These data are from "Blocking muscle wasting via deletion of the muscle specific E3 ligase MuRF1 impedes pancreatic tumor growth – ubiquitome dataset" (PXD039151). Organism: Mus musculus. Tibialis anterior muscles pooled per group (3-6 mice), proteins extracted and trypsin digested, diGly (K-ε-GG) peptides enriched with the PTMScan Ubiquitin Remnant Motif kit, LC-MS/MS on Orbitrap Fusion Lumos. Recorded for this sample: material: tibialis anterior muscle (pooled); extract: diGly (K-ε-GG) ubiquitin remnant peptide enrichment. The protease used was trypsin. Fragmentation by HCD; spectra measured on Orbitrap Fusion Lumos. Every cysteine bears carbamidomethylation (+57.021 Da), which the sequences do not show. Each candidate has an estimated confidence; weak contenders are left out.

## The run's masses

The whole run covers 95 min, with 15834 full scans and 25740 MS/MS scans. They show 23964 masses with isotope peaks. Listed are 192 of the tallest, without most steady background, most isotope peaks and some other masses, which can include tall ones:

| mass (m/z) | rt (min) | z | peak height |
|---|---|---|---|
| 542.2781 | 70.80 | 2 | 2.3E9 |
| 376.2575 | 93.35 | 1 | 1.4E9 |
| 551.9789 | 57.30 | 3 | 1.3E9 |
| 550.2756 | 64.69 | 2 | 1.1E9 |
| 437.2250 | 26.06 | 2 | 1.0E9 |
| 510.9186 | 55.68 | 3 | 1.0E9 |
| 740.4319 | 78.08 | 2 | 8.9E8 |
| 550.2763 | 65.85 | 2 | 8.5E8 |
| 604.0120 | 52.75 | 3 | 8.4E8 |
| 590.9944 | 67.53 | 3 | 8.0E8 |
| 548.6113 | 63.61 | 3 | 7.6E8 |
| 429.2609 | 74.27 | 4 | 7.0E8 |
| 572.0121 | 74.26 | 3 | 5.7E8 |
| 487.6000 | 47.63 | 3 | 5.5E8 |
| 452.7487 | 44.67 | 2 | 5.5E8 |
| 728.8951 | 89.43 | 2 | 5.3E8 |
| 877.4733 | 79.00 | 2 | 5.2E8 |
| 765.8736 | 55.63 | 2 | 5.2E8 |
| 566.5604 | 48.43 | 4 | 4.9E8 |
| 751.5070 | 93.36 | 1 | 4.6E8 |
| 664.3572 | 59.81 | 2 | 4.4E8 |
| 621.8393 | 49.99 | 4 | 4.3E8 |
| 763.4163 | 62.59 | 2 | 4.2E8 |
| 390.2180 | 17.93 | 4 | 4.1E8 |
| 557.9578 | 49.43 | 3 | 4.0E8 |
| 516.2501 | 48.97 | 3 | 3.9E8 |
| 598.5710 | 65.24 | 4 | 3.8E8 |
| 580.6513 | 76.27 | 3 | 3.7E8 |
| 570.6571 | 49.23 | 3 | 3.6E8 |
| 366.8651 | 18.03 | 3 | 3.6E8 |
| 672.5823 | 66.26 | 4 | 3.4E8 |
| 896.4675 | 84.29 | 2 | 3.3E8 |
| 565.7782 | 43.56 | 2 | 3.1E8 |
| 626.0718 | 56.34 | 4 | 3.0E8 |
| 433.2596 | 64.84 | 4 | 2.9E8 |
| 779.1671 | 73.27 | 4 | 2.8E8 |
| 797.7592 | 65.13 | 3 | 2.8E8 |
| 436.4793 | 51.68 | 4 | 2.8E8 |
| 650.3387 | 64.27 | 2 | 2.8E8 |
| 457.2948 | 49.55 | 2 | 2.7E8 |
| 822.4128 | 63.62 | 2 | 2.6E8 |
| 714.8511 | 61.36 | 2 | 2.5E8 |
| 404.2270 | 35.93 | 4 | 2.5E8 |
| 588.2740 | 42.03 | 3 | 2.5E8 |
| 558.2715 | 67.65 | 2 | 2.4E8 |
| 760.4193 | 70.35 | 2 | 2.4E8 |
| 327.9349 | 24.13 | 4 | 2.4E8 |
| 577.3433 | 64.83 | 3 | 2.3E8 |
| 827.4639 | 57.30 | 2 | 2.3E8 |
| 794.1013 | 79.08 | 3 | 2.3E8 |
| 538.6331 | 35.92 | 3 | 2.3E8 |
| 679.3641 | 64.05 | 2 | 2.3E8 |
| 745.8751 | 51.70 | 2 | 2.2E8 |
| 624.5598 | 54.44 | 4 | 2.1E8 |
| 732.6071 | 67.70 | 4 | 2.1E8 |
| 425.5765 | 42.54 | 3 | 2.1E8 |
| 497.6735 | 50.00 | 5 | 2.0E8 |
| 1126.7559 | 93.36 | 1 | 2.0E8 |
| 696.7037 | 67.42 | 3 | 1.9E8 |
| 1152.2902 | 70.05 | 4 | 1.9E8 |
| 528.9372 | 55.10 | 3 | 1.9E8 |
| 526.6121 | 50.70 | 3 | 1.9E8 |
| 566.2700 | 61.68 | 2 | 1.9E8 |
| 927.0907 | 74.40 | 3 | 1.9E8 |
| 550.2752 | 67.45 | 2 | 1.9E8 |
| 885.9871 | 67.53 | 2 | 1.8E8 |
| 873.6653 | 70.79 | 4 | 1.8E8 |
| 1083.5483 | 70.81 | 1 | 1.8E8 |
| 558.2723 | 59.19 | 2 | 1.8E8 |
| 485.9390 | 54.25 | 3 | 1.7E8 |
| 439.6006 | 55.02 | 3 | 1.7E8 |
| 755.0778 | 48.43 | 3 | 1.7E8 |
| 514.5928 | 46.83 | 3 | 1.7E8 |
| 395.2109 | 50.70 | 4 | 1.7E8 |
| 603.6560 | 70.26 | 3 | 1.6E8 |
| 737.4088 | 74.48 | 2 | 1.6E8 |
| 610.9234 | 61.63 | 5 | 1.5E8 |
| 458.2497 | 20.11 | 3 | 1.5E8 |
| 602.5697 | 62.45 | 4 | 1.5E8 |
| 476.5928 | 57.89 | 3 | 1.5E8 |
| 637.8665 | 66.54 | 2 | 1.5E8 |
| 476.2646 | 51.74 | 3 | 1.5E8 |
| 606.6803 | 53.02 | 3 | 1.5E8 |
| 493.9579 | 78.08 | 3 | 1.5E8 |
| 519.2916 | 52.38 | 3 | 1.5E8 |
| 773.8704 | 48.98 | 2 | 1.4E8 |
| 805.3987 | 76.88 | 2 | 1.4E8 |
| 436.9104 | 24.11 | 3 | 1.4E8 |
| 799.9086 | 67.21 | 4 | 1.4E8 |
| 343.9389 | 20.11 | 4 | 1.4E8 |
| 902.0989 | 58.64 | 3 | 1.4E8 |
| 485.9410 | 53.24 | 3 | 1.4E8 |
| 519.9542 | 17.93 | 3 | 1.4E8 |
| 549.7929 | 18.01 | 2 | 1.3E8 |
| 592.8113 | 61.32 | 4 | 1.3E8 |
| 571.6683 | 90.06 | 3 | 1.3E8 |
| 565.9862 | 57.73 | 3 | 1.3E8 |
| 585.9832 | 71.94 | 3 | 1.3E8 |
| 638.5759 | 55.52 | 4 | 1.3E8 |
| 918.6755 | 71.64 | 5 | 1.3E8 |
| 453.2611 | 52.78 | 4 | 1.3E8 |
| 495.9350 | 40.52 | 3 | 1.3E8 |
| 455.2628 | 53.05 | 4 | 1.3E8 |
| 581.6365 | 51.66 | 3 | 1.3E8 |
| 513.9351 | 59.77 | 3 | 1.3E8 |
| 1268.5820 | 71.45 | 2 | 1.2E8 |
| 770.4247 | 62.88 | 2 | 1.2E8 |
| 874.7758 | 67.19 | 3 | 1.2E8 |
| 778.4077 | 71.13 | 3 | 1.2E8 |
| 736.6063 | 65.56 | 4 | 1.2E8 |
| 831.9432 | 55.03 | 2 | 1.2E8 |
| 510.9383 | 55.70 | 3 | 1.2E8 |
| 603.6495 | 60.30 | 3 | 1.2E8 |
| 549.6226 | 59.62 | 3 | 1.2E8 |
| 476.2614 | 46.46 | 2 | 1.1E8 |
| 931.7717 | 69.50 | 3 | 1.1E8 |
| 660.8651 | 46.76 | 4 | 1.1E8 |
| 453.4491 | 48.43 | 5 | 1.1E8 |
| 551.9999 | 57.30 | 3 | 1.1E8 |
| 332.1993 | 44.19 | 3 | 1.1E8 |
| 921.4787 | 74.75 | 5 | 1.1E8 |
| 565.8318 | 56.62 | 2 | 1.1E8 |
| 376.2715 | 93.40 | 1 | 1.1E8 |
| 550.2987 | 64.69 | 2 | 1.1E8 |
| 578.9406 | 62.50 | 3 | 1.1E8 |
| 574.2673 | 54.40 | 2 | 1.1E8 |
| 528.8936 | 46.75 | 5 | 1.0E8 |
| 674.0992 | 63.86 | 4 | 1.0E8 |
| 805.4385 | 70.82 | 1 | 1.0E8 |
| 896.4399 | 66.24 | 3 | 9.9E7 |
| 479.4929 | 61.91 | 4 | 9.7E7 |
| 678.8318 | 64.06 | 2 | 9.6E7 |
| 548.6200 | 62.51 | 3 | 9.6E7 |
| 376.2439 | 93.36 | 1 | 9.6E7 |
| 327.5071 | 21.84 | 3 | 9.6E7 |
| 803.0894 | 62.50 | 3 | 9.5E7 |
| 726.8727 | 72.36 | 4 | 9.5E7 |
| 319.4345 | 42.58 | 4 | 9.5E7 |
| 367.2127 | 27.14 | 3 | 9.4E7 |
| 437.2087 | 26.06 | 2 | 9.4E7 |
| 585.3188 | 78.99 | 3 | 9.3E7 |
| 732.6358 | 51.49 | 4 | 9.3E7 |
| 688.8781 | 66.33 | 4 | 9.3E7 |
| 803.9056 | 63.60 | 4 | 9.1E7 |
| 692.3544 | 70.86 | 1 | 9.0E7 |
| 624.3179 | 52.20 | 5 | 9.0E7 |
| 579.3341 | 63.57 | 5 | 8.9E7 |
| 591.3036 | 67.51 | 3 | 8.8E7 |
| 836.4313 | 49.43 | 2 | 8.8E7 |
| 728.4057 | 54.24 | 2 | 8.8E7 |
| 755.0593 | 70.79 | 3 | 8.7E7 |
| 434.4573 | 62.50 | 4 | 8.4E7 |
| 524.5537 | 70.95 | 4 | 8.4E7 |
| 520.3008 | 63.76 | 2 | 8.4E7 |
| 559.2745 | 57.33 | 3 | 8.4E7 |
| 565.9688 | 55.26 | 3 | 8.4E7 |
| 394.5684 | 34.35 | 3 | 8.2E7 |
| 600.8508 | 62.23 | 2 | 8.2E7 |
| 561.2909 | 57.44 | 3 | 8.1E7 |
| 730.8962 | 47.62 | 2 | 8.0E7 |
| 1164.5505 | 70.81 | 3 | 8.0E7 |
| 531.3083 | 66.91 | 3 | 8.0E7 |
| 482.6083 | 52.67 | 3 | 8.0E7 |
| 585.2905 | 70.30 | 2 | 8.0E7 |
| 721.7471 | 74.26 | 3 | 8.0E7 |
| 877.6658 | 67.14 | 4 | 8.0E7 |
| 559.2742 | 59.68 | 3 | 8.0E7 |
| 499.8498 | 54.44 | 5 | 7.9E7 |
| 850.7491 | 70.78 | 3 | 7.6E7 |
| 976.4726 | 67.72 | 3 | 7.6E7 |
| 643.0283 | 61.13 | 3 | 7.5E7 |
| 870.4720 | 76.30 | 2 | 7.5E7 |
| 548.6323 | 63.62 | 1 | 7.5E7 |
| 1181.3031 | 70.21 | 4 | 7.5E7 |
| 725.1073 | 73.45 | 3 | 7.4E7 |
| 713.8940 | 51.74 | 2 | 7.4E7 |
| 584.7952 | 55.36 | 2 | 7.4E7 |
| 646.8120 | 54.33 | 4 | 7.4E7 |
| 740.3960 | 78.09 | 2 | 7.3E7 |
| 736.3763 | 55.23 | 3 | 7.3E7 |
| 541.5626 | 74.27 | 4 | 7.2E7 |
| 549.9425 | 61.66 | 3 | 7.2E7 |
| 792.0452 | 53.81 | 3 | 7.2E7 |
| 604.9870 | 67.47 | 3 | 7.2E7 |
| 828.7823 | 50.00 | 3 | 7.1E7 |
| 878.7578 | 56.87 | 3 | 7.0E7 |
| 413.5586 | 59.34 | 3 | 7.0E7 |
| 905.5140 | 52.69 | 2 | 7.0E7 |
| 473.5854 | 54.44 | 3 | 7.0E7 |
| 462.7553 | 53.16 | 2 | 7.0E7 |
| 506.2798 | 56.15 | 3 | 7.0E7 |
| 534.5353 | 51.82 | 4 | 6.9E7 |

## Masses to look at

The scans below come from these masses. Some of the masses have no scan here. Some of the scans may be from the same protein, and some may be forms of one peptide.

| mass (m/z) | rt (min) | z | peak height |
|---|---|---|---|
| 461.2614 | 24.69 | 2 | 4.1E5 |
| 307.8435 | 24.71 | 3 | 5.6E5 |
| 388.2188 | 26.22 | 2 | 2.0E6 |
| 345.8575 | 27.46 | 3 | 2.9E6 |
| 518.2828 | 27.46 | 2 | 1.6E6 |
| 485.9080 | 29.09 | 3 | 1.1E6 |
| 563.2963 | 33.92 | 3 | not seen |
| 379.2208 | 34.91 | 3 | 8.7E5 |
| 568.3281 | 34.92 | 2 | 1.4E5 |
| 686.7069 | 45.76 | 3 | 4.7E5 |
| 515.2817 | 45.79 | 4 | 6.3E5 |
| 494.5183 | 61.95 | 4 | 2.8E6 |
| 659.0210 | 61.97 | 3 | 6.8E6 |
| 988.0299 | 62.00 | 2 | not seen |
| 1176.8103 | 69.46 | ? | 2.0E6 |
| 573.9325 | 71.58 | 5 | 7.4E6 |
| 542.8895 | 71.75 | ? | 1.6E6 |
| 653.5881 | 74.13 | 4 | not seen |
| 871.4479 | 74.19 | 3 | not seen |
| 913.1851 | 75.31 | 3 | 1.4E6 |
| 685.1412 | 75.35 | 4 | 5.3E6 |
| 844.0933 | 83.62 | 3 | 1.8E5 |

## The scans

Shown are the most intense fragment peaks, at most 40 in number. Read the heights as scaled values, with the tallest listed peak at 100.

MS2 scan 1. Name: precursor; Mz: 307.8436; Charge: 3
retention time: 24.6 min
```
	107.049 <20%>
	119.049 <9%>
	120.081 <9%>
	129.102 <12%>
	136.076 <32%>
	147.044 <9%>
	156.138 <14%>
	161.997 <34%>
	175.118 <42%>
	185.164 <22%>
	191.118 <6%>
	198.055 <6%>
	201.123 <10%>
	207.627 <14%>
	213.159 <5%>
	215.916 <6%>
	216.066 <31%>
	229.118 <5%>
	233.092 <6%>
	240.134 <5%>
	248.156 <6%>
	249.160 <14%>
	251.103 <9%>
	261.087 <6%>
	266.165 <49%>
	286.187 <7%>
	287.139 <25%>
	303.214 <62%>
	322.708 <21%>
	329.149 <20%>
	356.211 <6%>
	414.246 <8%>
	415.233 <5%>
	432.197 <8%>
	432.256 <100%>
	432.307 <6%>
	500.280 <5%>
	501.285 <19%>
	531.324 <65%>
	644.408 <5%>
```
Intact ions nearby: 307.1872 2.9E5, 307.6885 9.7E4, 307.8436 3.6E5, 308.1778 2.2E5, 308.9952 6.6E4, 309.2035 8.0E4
Peptide matches: {"NYIVEKR": "near certain, 99%"}
From: Titin (Ttn, A2ASS6)
Annotated peaks: 175.118 is y1, 303.214 is y2, 432.256 is y3, 531.324 is y4, 266.165 is y4²⁺, 644.408 is y5, 322.708 is y5²⁺, 286.187 is y2-NH3, 414.246 is y3-H2O, 415.233 is y3-NH3, 207.627 is y3-H2O²⁺, 261.087 is b2-NH3, 185.164 is internal-IV-CO, 201.123 is internal-VE-CO, 213.159 is internal-IV, 229.118 is internal-VE, 136.076 is immonium Y

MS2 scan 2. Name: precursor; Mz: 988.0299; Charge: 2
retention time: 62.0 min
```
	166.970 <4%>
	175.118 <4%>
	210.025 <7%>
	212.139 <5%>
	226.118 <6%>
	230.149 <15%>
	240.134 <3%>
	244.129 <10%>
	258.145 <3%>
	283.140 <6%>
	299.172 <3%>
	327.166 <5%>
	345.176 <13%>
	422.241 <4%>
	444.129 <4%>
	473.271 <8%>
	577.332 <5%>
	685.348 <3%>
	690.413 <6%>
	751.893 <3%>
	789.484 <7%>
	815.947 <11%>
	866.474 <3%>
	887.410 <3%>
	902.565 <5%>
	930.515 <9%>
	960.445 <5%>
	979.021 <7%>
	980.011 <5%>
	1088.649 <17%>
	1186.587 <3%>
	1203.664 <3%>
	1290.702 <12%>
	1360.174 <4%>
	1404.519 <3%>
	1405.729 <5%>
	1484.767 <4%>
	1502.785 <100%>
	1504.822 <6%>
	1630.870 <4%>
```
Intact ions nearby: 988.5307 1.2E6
Peptide matches: {"DKTKPDSDWIVITSTLR": "near certain, 99%"}
From: Titin (Ttn, A2ASS6)
Annotated peaks: 175.118 is y1, 577.332 is y5, 690.413 is y6, 789.484 is y7, 902.565 is y8, 1088.649 is y9, 1203.664 is y10, 1290.702 is y11, 1405.729 is y12, 1502.785 is y13, 751.893 is y13²⁺, 1630.870 is y14, 815.947 is y14²⁺, 866.474 is y15²⁺, 930.515 is y16²⁺, 244.129 is b2, 345.176 is b3, 473.271 is b4, 685.348 is b6, 887.410 is b8, 1484.767 is y13-H2O, 226.118 is b2-H2O, 327.166 is b3-H2O, 979.021 is precursor-H2O²⁺, 212.139 is internal-KT-H2O, 230.149 is internal-KT

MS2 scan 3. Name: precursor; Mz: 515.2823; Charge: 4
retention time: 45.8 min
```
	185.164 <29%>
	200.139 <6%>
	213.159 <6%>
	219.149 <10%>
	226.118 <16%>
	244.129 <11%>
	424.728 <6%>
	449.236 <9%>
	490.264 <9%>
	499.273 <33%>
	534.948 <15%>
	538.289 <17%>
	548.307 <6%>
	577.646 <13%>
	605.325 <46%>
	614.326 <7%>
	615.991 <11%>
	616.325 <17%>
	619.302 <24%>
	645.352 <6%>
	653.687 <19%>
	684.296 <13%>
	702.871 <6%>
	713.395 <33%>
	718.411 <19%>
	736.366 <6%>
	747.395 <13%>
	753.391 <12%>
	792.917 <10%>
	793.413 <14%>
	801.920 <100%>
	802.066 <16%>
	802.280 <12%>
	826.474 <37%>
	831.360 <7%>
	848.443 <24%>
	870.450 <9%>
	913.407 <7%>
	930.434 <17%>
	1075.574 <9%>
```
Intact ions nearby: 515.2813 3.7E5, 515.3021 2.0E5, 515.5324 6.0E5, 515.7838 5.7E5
Peptide matches: {"VIDKPTDTLNITKEEVSR": "near certain, 99%"}
From: Titin (Ttn, A2ASS6)
Annotated peaks: 490.264 is y4, 619.302 is y5, 747.395 is y6, 848.443 is y7, 424.728 is y7²⁺, 1075.574 is y9, 538.289 is y9²⁺, 645.352 is y11²⁺, 702.871 is y12²⁺, 753.391 is y13²⁺, 801.920 is y14²⁺, 534.948 is y14³⁺, 577.646 is y15³⁺, 615.991 is y16³⁺, 653.687 is y17³⁺, 213.159 is b2, 870.450 is b8, 792.917 is y14-H2O²⁺, 793.413 is y14-NH3²⁺, 185.164 is a2, 244.129 is internal-DK, 616.325 is y16³⁺ iso1

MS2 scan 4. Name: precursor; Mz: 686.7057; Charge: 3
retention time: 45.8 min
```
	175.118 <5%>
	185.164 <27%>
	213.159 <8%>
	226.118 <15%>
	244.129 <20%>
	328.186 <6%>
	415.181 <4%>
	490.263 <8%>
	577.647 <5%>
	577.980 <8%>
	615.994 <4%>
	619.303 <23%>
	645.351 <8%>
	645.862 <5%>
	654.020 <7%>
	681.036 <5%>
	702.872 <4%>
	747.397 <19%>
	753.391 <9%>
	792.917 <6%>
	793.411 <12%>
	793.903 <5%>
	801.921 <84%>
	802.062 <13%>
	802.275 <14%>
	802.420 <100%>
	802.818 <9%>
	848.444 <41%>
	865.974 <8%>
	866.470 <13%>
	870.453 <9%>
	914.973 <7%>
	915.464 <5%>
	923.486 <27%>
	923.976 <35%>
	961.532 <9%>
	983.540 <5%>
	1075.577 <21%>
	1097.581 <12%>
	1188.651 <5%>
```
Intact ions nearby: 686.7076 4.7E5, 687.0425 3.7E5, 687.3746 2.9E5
The same neutral mass as scan 3, at another charge and at about the same time. Shared peaks include scan 3's y6, y7, y9, y11²⁺, y12²⁺, y13²⁺, y14²⁺ and y15³⁺.
Peptide matches: {"VIDKPTDTLNITKEEVSR": "near certain, 99%"}
From: Titin (Ttn, A2ASS6)
Annotated peaks: 175.118 is y1, 490.263 is y4, 619.303 is y5, 747.397 is y6, 848.444 is y7, 961.532 is y8, 1075.577 is y9, 1188.651 is y10, 645.351 is y11²⁺, 702.872 is y12²⁺, 753.391 is y13²⁺, 801.921 is y14²⁺, 865.974 is y15²⁺, 577.647 is y15³⁺, 923.486 is y16²⁺, 213.159 is b2, 328.186 is b3, 870.453 is b8, 983.540 is b9, 1097.581 is b10, 792.917 is y14-H2O²⁺, 793.411 is y14-NH3²⁺, 914.973 is y16-NH3²⁺, 185.164 is a2, 681.036 is precursor-NH3³⁺, 244.129 is internal-DK, 415.181 is internal-PTDT, 577.980 is y15³⁺ iso1, 802.420 is y14²⁺ iso1, 866.470 is y15²⁺ iso1

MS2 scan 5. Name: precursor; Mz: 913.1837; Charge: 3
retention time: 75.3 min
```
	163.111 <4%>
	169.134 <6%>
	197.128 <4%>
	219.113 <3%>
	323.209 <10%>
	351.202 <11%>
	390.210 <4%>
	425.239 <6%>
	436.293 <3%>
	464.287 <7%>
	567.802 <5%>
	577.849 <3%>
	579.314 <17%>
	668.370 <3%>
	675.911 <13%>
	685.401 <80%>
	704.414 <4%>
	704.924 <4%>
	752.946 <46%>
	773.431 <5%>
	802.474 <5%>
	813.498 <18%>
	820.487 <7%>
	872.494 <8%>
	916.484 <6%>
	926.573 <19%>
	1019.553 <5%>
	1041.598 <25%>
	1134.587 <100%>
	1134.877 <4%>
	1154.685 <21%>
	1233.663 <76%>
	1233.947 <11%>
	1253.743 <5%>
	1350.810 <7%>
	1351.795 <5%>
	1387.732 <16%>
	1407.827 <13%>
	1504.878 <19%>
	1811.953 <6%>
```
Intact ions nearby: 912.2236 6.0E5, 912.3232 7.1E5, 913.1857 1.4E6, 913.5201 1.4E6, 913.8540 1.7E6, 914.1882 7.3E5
Peptide matches: {"FAAVRVEVFDVPGPVLDLKPVVTNR": "near certain, 99%"}
From: Titin (Ttn, A2ASS6)
Annotated peaks: 390.210 is y3, 685.401 is y6, 813.498 is y7, 926.573 is y8, 1041.598 is y9, 1154.685 is y10, 577.849 is y10²⁺, 1253.743 is y11, 1350.810 is y12, 675.911 is y12²⁺, 1407.827 is y13, 704.414 is y13²⁺, 1504.878 is y14, 752.946 is y14²⁺, 802.474 is y15²⁺, 219.113 is b2, 773.431 is b7, 872.494 is b8, 1019.553 is b9, 1134.587 is b10, 567.802 is b10²⁺, 1233.663 is b11, 1387.732 is b13, 1811.953 is b17, 668.370 is y6-NH3, 169.134 is internal-VP-CO, 197.128 is internal-VP, 351.202 is internal-VPGP, 425.239 is internal-PVLD, 464.287 is internal-PGPVL, 579.314 is internal-PGPVLD

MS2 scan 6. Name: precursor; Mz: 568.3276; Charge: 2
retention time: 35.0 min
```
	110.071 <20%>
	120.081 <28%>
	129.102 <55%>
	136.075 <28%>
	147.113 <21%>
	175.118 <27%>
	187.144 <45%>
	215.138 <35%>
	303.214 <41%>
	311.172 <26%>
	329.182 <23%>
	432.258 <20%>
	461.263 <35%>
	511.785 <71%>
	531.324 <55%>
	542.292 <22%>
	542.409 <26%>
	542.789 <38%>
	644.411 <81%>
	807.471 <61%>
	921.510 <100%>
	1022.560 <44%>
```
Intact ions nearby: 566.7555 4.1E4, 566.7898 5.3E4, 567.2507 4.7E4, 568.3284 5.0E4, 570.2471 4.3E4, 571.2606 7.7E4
Compared with scan 1, the neutral mass is about 214.13 Da heavier. Recurring here: scan 1's y1, y2, y3, y4 and y5.
Peptide matches: {"ITNYIVEKR": "near certain, 98%"}
From: Titin (Ttn, A2ASS6)
Annotated peaks: 175.118 is y1, 303.214 is y2, 432.258 is y3, 531.324 is y4, 644.411 is y5, 807.471 is y6, 921.510 is y7, 461.263 is y7²⁺, 1022.560 is y8, 511.785 is y8²⁺, 215.138 is b2, 329.182 is b3, 311.172 is b3-H2O, 187.144 is a2, 136.075 is immonium Y

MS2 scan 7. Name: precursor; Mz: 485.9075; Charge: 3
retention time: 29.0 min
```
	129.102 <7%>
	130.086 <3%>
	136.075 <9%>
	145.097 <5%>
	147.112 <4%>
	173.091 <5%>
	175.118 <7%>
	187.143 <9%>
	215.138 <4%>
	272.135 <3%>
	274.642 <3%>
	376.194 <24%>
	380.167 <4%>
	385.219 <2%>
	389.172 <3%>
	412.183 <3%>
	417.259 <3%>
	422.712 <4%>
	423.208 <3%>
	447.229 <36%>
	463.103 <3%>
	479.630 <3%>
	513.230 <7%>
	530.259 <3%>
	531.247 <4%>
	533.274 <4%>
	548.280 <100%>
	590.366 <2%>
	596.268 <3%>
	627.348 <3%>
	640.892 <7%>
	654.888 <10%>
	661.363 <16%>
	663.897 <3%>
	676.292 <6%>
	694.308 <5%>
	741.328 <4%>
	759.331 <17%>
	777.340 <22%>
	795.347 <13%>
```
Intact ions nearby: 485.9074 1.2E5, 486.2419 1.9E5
Peptide matches: {"EDKGTYTITASNR": "near certain, 99%"}
From: Titin (Ttn, A2ASS6)
Annotated peaks: 175.118 is y1, 376.194 is y3, 447.229 is y4, 548.280 is y5, 274.642 is y5²⁺, 661.363 is y6, 531.247 is b5, 694.308 is b6, 795.347 is b7, 272.135 is y2-NH3, 530.259 is y5-H2O, 533.274 is y10-H2O²⁺, 412.183 is b4-H2O, 513.230 is b5-H2O, 676.292 is b6-H2O, 777.340 is b7-H2O, 389.172 is b7-H2O²⁺, 145.097 is internal-TA-CO, 173.091 is internal-TA, 187.143 is internal-TI-CO, 215.138 is internal-TI, 136.075 is immonium Y

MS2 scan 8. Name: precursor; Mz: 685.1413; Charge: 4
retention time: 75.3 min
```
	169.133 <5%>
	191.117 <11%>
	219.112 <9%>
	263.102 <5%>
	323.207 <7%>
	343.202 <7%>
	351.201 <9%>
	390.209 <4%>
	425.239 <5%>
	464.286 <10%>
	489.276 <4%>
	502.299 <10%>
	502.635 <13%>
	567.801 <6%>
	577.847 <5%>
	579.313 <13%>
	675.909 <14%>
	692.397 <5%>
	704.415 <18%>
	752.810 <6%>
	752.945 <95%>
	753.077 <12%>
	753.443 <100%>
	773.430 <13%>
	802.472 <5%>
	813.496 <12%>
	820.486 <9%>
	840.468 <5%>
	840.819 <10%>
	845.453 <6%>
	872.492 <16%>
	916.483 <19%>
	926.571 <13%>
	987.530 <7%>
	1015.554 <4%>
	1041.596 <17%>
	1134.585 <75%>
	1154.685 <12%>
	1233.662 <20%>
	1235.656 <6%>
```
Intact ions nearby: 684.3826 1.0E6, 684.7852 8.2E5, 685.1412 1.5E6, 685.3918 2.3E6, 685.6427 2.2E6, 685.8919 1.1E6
Same neutral mass as scan 5, at another charge and at about the same time. The peaks in common include that scan's y8, y9, y10, y10²⁺, y12²⁺, y13²⁺, y14²⁺ and y15²⁺.
Peptide matches: {"FAAVRVEVFDVPGPVLDLKPVVTNR": "near certain, 99%"}
From: Titin (Ttn, A2ASS6)
Annotated peaks: 390.209 is y3, 489.276 is y4, 343.202 is y6²⁺, 813.496 is y7, 926.571 is y8, 1041.596 is y9, 1154.685 is y10, 577.847 is y10²⁺, 675.909 is y12²⁺, 704.415 is y13²⁺, 752.945 is y14²⁺, 502.299 is y14³⁺, 802.472 is y15²⁺, 840.468 is y23³⁺, 219.112 is b2, 773.430 is b7, 872.492 is b8, 1134.585 is b10, 567.801 is b10²⁺, 1233.662 is b11, 191.117 is a2, 263.102 is internal-FD, 351.201 is internal-VPGP, 425.239 is internal-PVLD, 464.286 is internal-PGPVL, 579.313 is internal-PGPVLD, 502.635 is y14³⁺ iso1, 753.443 is y14²⁺ iso1

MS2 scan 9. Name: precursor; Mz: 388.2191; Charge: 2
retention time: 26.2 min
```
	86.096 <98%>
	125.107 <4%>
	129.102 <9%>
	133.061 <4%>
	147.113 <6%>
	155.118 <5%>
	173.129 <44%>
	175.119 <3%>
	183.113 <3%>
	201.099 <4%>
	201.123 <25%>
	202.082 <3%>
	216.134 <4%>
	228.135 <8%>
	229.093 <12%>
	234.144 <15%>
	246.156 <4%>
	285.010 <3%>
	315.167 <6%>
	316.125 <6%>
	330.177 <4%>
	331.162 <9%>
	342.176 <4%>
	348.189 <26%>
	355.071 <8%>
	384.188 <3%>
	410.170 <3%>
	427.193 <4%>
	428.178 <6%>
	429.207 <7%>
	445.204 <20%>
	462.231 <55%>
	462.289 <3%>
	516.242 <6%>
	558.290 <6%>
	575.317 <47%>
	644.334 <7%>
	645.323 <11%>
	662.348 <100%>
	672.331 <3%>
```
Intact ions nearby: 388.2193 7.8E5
Peptide matches: {"LSINNSK": "near certain, 99%"}
From: Titin (Ttn, A2ASS6)
Annotated peaks: 147.113 is y1, 234.144 is y2, 348.189 is y3, 462.231 is y4, 575.317 is y5, 662.348 is y6, 201.123 is b2, 129.102 is y1-H2O, 216.134 is y2-H2O, 330.177 is y3-H2O, 331.162 is y3-NH3, 445.204 is y4-NH3, 558.290 is y5-NH3, 644.334 is y6-H2O, 645.323 is y6-NH3, 183.113 is b2-H2O, 173.129 is a2, 201.099 is internal-NN-CO, 202.082 is internal-NS, 228.135 is internal-IN, 229.093 is internal-NN, 315.167 is internal-SIN, 316.125 is internal-NNS, 342.176 is internal-INN, 429.207 is internal-SINN, 86.096 is immonium L/I

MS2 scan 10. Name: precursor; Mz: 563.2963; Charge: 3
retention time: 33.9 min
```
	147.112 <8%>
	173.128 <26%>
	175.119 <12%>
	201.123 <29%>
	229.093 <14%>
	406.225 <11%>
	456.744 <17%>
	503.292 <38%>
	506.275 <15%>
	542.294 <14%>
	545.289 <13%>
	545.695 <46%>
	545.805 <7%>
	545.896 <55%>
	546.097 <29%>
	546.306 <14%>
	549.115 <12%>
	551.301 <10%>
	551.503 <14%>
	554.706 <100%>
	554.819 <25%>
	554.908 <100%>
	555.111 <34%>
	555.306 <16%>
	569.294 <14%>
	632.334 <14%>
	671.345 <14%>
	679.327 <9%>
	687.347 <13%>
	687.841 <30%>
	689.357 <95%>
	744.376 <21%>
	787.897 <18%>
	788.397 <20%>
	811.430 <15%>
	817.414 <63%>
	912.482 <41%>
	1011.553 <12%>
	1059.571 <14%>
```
Peptide matches: {"LSINNSK[GG]QGESQLR": "near certain, 99%"}
From: Titin (Ttn, A2ASS6)
Annotated peaks: 175.119 is y1, 503.292 is y4, 632.334 is y5, 689.357 is y6, 817.414 is y7, 1059.571 is y8, 687.841 is y11²⁺, 744.376 is y12²⁺, 787.897 is y13²⁺, 201.123 is b2, 542.294 is b5, 671.345 is y6-H2O, 679.327 is y11-NH3²⁺, 173.128 is a2, 788.397 is y13²⁺ iso1

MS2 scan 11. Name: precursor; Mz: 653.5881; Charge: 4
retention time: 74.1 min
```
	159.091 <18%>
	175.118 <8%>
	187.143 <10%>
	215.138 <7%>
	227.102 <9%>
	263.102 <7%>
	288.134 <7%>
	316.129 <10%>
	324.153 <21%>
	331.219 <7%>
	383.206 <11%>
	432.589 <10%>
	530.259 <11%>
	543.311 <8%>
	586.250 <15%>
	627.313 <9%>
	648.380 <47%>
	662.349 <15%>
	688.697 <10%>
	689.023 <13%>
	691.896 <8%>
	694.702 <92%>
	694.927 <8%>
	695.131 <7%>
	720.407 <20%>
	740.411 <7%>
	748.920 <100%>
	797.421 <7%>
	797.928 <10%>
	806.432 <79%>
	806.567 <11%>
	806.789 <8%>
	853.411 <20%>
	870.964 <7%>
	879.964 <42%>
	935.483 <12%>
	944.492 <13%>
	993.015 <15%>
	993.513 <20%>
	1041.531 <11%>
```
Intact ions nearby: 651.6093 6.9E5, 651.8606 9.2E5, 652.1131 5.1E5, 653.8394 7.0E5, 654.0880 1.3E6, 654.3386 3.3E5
Peptide matches: {"LTWEPPEFDGGSPILHYVLERR": "near certain, 99%"}
From: Titin (Ttn, A2ASS6)
Annotated peaks: 175.118 is y1, 331.219 is y2, 543.311 is y8²⁺, 648.380 is y10²⁺, 432.589 is y10³⁺, 691.896 is y11²⁺, 720.407 is y12²⁺, 748.920 is y13²⁺, 806.432 is y14²⁺, 879.964 is y15²⁺, 944.492 is y16²⁺, 993.015 is y17²⁺, 662.349 is y17³⁺, 1041.531 is y18²⁺, 694.702 is y18³⁺, 215.138 is b2, 530.259 is b4, 627.313 is b5, 853.411 is b7, 740.411 is y13-NH3²⁺, 797.421 is y14-H2O²⁺, 797.928 is y14-NH3²⁺, 870.964 is y15-H2O²⁺, 935.483 is y16-H2O²⁺, 383.206 is b3-H2O, 187.143 is a2, 227.102 is internal-EP, 263.102 is internal-FD, 288.134 is internal-TW, 316.129 is internal-WE, 324.153 is internal-EPP, 586.250 is internal-PPEFD, 159.091 is immonium W, 993.513 is y17²⁺ iso1

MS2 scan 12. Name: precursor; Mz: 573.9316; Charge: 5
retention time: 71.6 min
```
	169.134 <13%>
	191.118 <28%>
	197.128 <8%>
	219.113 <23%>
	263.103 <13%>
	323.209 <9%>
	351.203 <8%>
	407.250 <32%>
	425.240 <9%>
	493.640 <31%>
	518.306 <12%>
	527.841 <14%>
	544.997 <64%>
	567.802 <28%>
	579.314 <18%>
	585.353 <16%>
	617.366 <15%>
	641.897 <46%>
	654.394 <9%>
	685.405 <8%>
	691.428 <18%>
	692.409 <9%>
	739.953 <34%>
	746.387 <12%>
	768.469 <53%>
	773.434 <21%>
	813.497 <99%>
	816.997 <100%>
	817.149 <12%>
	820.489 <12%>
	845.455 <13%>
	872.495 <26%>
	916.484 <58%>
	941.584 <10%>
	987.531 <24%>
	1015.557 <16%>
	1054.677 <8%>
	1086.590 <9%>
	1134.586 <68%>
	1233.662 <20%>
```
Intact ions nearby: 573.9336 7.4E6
Relative to scan 8, this peptide measures about 128.09 Da heavier. Recurring here: scan 8's b2, b7, b8, b10, b10²⁺ and b11. Shifted by that mass, divided by the ion's charge: that scan's y3 to 518.306 (y4 here), y4 to 617.366 (y5 here), y6²⁺ to 407.250 (y7²⁺ here), y7 to 941.584 (y8 here), y8 to 1054.677 (y9 here).
Peptide matches: {"FAAVRVEVFDVPGPVLDLKPVVTNRK": "near certain, 99%"}
From: Titin (Ttn, A2ASS6)
Annotated peaks: 518.306 is y4, 617.366 is y5, 813.497 is y7, 407.250 is y7²⁺, 941.584 is y8, 1054.677 is y9, 527.841 is y9²⁺, 585.353 is y10²⁺, 641.897 is y11²⁺, 691.428 is y12²⁺, 739.953 is y13²⁺, 493.640 is y13³⁺, 768.469 is y14²⁺, 816.997 is y15²⁺, 544.997 is y15³⁺, 219.113 is b2, 773.434 is b7, 872.495 is b8, 1134.586 is b10, 567.802 is b10²⁺, 1233.662 is b11, 191.118 is a2, 169.134 is internal-VP-CO, 197.128 is internal-VP, 263.103 is internal-FD, 351.203 is internal-VPGP, 425.240 is internal-PVLD, 579.314 is internal-PGPVLD

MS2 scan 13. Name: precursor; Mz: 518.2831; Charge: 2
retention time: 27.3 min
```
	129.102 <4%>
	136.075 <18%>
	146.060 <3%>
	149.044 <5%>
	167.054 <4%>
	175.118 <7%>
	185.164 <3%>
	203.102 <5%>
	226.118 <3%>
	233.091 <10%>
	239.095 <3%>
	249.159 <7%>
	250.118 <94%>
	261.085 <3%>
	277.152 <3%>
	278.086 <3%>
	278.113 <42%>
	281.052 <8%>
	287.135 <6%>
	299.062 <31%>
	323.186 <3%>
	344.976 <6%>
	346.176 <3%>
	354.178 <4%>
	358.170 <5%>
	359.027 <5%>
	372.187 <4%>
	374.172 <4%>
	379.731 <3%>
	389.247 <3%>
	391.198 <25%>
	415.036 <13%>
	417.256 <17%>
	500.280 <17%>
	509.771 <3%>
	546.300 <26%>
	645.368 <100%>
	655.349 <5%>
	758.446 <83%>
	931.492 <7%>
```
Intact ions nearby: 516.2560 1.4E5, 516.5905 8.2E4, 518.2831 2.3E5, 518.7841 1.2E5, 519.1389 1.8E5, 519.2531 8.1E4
Against scan 1, this peptide measures about 114.04 Da heavier. Recurring here: scan 1's y1. Shifted by that mass, divided by the ion's charge: scan 1's y2 to 417.256, y3 to 546.300, y4 to 645.368, y4²⁺ to 323.186, y5 to 758.446.
Peptide matches: {"NYIVEK[GG]R": "near certain, 99%"}
From: Titin (Ttn, A2ASS6)
Annotated peaks: 175.118 is y1, 417.256 is y2, 546.300 is y3, 645.368 is y4, 323.186 is y4²⁺, 758.446 is y5, 379.731 is y5²⁺, 278.113 is b2, 391.198 is b3, 261.085 is b2-NH3, 374.172 is b3-NH3, 250.118 is a2, 509.771 is precursor-NH3²⁺, 249.159 is internal-YI-CO, 277.152 is internal-YI, 354.178 is internal-EK[GG]-H2O, 372.187 is internal-EK[GG], 136.075 is immonium Y

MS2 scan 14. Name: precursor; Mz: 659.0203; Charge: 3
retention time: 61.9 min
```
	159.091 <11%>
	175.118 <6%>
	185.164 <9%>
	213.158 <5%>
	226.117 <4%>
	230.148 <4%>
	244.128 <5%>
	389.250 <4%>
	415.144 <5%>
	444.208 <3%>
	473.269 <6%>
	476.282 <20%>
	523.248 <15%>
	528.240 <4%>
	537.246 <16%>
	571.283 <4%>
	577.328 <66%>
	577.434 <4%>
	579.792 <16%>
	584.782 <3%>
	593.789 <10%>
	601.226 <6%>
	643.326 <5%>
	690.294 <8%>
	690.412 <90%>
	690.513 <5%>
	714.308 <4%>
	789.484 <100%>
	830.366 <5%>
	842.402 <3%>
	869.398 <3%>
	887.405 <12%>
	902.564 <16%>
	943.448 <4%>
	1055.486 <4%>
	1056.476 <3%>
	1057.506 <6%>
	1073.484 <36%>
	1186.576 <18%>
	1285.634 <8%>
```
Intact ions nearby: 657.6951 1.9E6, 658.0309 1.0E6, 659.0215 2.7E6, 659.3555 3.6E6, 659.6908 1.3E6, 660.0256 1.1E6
The same neutral mass as scan 2, at another charge and at about the same time. Recurring here: scan 2's b2, b4, b8, y1, y5, y6, y7 and y8.
Peptide matches: {"DKTKPDSDWIVITSTLR": "near certain, 99%"}
From: Titin (Ttn, A2ASS6)
Annotated peaks: 175.118 is y1, 389.250 is y3, 476.282 is y4, 577.328 is y5, 690.412 is y6, 789.484 is y7, 902.564 is y8, 244.128 is b2, 473.269 is b4, 887.405 is b8, 444.208 is b8²⁺, 1073.484 is b9, 537.246 is b9²⁺, 1186.576 is b10, 593.789 is b10²⁺, 1285.634 is b11, 643.326 is b11²⁺, 226.117 is b2-H2O, 869.398 is b8-H2O, 1055.486 is b9-H2O, 528.240 is b9-H2O²⁺, 584.782 is b10-H2O²⁺, 185.164 is internal-IV-CO, 213.158 is internal-IV, 230.148 is internal-KT, 415.144 is internal-PDSD, 601.226 is internal-PDSDW, 714.308 is internal-PDSDWI, 159.091 is immonium W

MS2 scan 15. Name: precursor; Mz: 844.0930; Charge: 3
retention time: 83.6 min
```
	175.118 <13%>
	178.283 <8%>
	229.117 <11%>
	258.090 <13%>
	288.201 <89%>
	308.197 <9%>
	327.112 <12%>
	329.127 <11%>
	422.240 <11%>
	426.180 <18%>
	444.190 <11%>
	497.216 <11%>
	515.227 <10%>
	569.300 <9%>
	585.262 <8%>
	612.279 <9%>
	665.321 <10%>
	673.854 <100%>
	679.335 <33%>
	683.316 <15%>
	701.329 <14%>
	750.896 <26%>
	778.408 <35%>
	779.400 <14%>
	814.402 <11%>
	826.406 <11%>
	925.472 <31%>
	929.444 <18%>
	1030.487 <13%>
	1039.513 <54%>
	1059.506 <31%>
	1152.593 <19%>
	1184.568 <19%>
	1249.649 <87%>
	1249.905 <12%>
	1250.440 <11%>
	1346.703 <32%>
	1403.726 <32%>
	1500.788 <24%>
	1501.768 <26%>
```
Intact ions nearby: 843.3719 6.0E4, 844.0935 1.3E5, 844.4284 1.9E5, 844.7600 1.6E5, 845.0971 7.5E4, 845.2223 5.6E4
Peptide matches: {"APCSVSVLDTPGPPINFVFEDIR": "near certain, 99%"}
From: Titin (Ttn, A2ASS6)
Annotated peaks: 175.118 is y1, 288.201 is y2, 679.335 is y5, 778.408 is y6, 925.472 is y7, 1039.513 is y8, 1152.593 is y9, 1249.649 is y10, 1346.703 is y11, 673.854 is y11²⁺, 1403.726 is y12, 1500.788 is y13, 750.896 is y13²⁺, 329.127 is b3, 515.227 is b5, 701.329 is b7, 814.402 is b8, 929.444 is b9, 1030.487 is b10, 1184.568 is b12, 497.216 is b5-H2O, 683.316 is b7-H2O, 229.117 is internal-LD, 258.090 is internal-PC, 308.197 is internal-PPI, 422.240 is internal-PPIN, 444.190 is internal-PCSV

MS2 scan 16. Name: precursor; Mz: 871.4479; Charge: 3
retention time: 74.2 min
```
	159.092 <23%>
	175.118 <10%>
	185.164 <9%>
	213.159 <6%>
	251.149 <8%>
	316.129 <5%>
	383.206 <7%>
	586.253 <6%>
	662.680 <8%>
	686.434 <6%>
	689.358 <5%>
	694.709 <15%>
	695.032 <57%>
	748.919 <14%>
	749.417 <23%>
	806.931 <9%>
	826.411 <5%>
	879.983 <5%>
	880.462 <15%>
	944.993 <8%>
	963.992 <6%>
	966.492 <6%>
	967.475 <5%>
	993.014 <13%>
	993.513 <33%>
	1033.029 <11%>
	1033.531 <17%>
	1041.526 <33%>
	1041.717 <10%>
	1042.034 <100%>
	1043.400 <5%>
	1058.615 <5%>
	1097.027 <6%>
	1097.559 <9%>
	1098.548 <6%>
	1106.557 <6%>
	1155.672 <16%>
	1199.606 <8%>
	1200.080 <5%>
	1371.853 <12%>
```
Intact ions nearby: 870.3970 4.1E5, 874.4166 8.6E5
Peptide matches: {"LTWEPPEFDGGSPILHYVLERR picked at isotope +1": "toss-up, 60%"}
From: Titin (Ttn, A2ASS6), if the peptide is right
Annotated peaks: 175.118 is y1, 748.919 is y13²⁺, 993.014 is y17²⁺, 1041.526 is y18²⁺, 1033.029 is y18-NH3²⁺, 1097.559 is y19-NH3²⁺, 383.206 is b3-H2O, 586.253 is internal-PPEFD, 159.092 is immonium W, 749.417 is y13²⁺ iso1, 993.513 is y17²⁺ iso1, 1033.531 is y18-NH3²⁺ iso1, 1042.034 is y18²⁺ iso1

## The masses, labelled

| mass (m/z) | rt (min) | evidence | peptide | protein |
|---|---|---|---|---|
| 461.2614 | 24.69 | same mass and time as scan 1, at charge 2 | NYIVEKR | Ttn |
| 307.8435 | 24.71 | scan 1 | NYIVEKR | Ttn |
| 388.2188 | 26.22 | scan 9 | LSINNSK | Ttn |
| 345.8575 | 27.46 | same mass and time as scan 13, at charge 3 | NYIVEK[GG]R | Ttn |
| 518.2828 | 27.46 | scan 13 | NYIVEK[GG]R | Ttn |
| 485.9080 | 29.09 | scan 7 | EDKGTYTITASNR | Ttn |
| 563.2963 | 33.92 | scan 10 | LSINNSK[GG]QGESQLR | Ttn |
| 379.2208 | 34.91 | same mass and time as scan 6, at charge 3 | ITNYIVEKR | Ttn |
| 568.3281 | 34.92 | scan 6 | ITNYIVEKR | Ttn |
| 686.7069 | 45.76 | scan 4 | VIDKPTDTLNITKEEVSR | Ttn |
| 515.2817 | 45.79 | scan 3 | VIDKPTDTLNITKEEVSR | Ttn |
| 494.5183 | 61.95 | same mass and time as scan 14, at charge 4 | DKTKPDSDWIVITSTLR | Ttn |
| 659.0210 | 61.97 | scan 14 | DKTKPDSDWIVITSTLR | Ttn |
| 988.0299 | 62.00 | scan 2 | DKTKPDSDWIVITSTLR | Ttn |
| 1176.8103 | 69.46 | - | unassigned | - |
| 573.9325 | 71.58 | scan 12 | FAAVRVEVFDVPGPVLDLKPVVTNRK | Ttn |
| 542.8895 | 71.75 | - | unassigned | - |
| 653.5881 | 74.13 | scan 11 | LTWEPPEFDGGSPILHYVLERR | Ttn |
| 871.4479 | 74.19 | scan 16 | LTWEPPEFDGGSPILHYVLERR picked at isotope +1 (uncertain) | Ttn, if the peptide is right |
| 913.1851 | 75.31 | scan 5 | FAAVRVEVFDVPGPVLDLKPVVTNR | Ttn |
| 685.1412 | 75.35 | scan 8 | FAAVRVEVFDVPGPVLDLKPVVTNR | Ttn |
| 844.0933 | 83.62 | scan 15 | APCSVSVLDTPGPPINFVFEDIR | Ttn |

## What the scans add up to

- Scans 1, 2, 3, 4, 5, 6, 7, 8, 9, 10, 11, 12, 13, 14 and 15: 11 peptides of Titin (Ttn, A2ASS6). These scans cover residues 15904-15912, 16287-16308, 16543-16556, 16581-16603, 16631-16647, 16975-17000, 17227-17244 and 17259-17271 of its 35213 residues. Scan 16 may belong here too.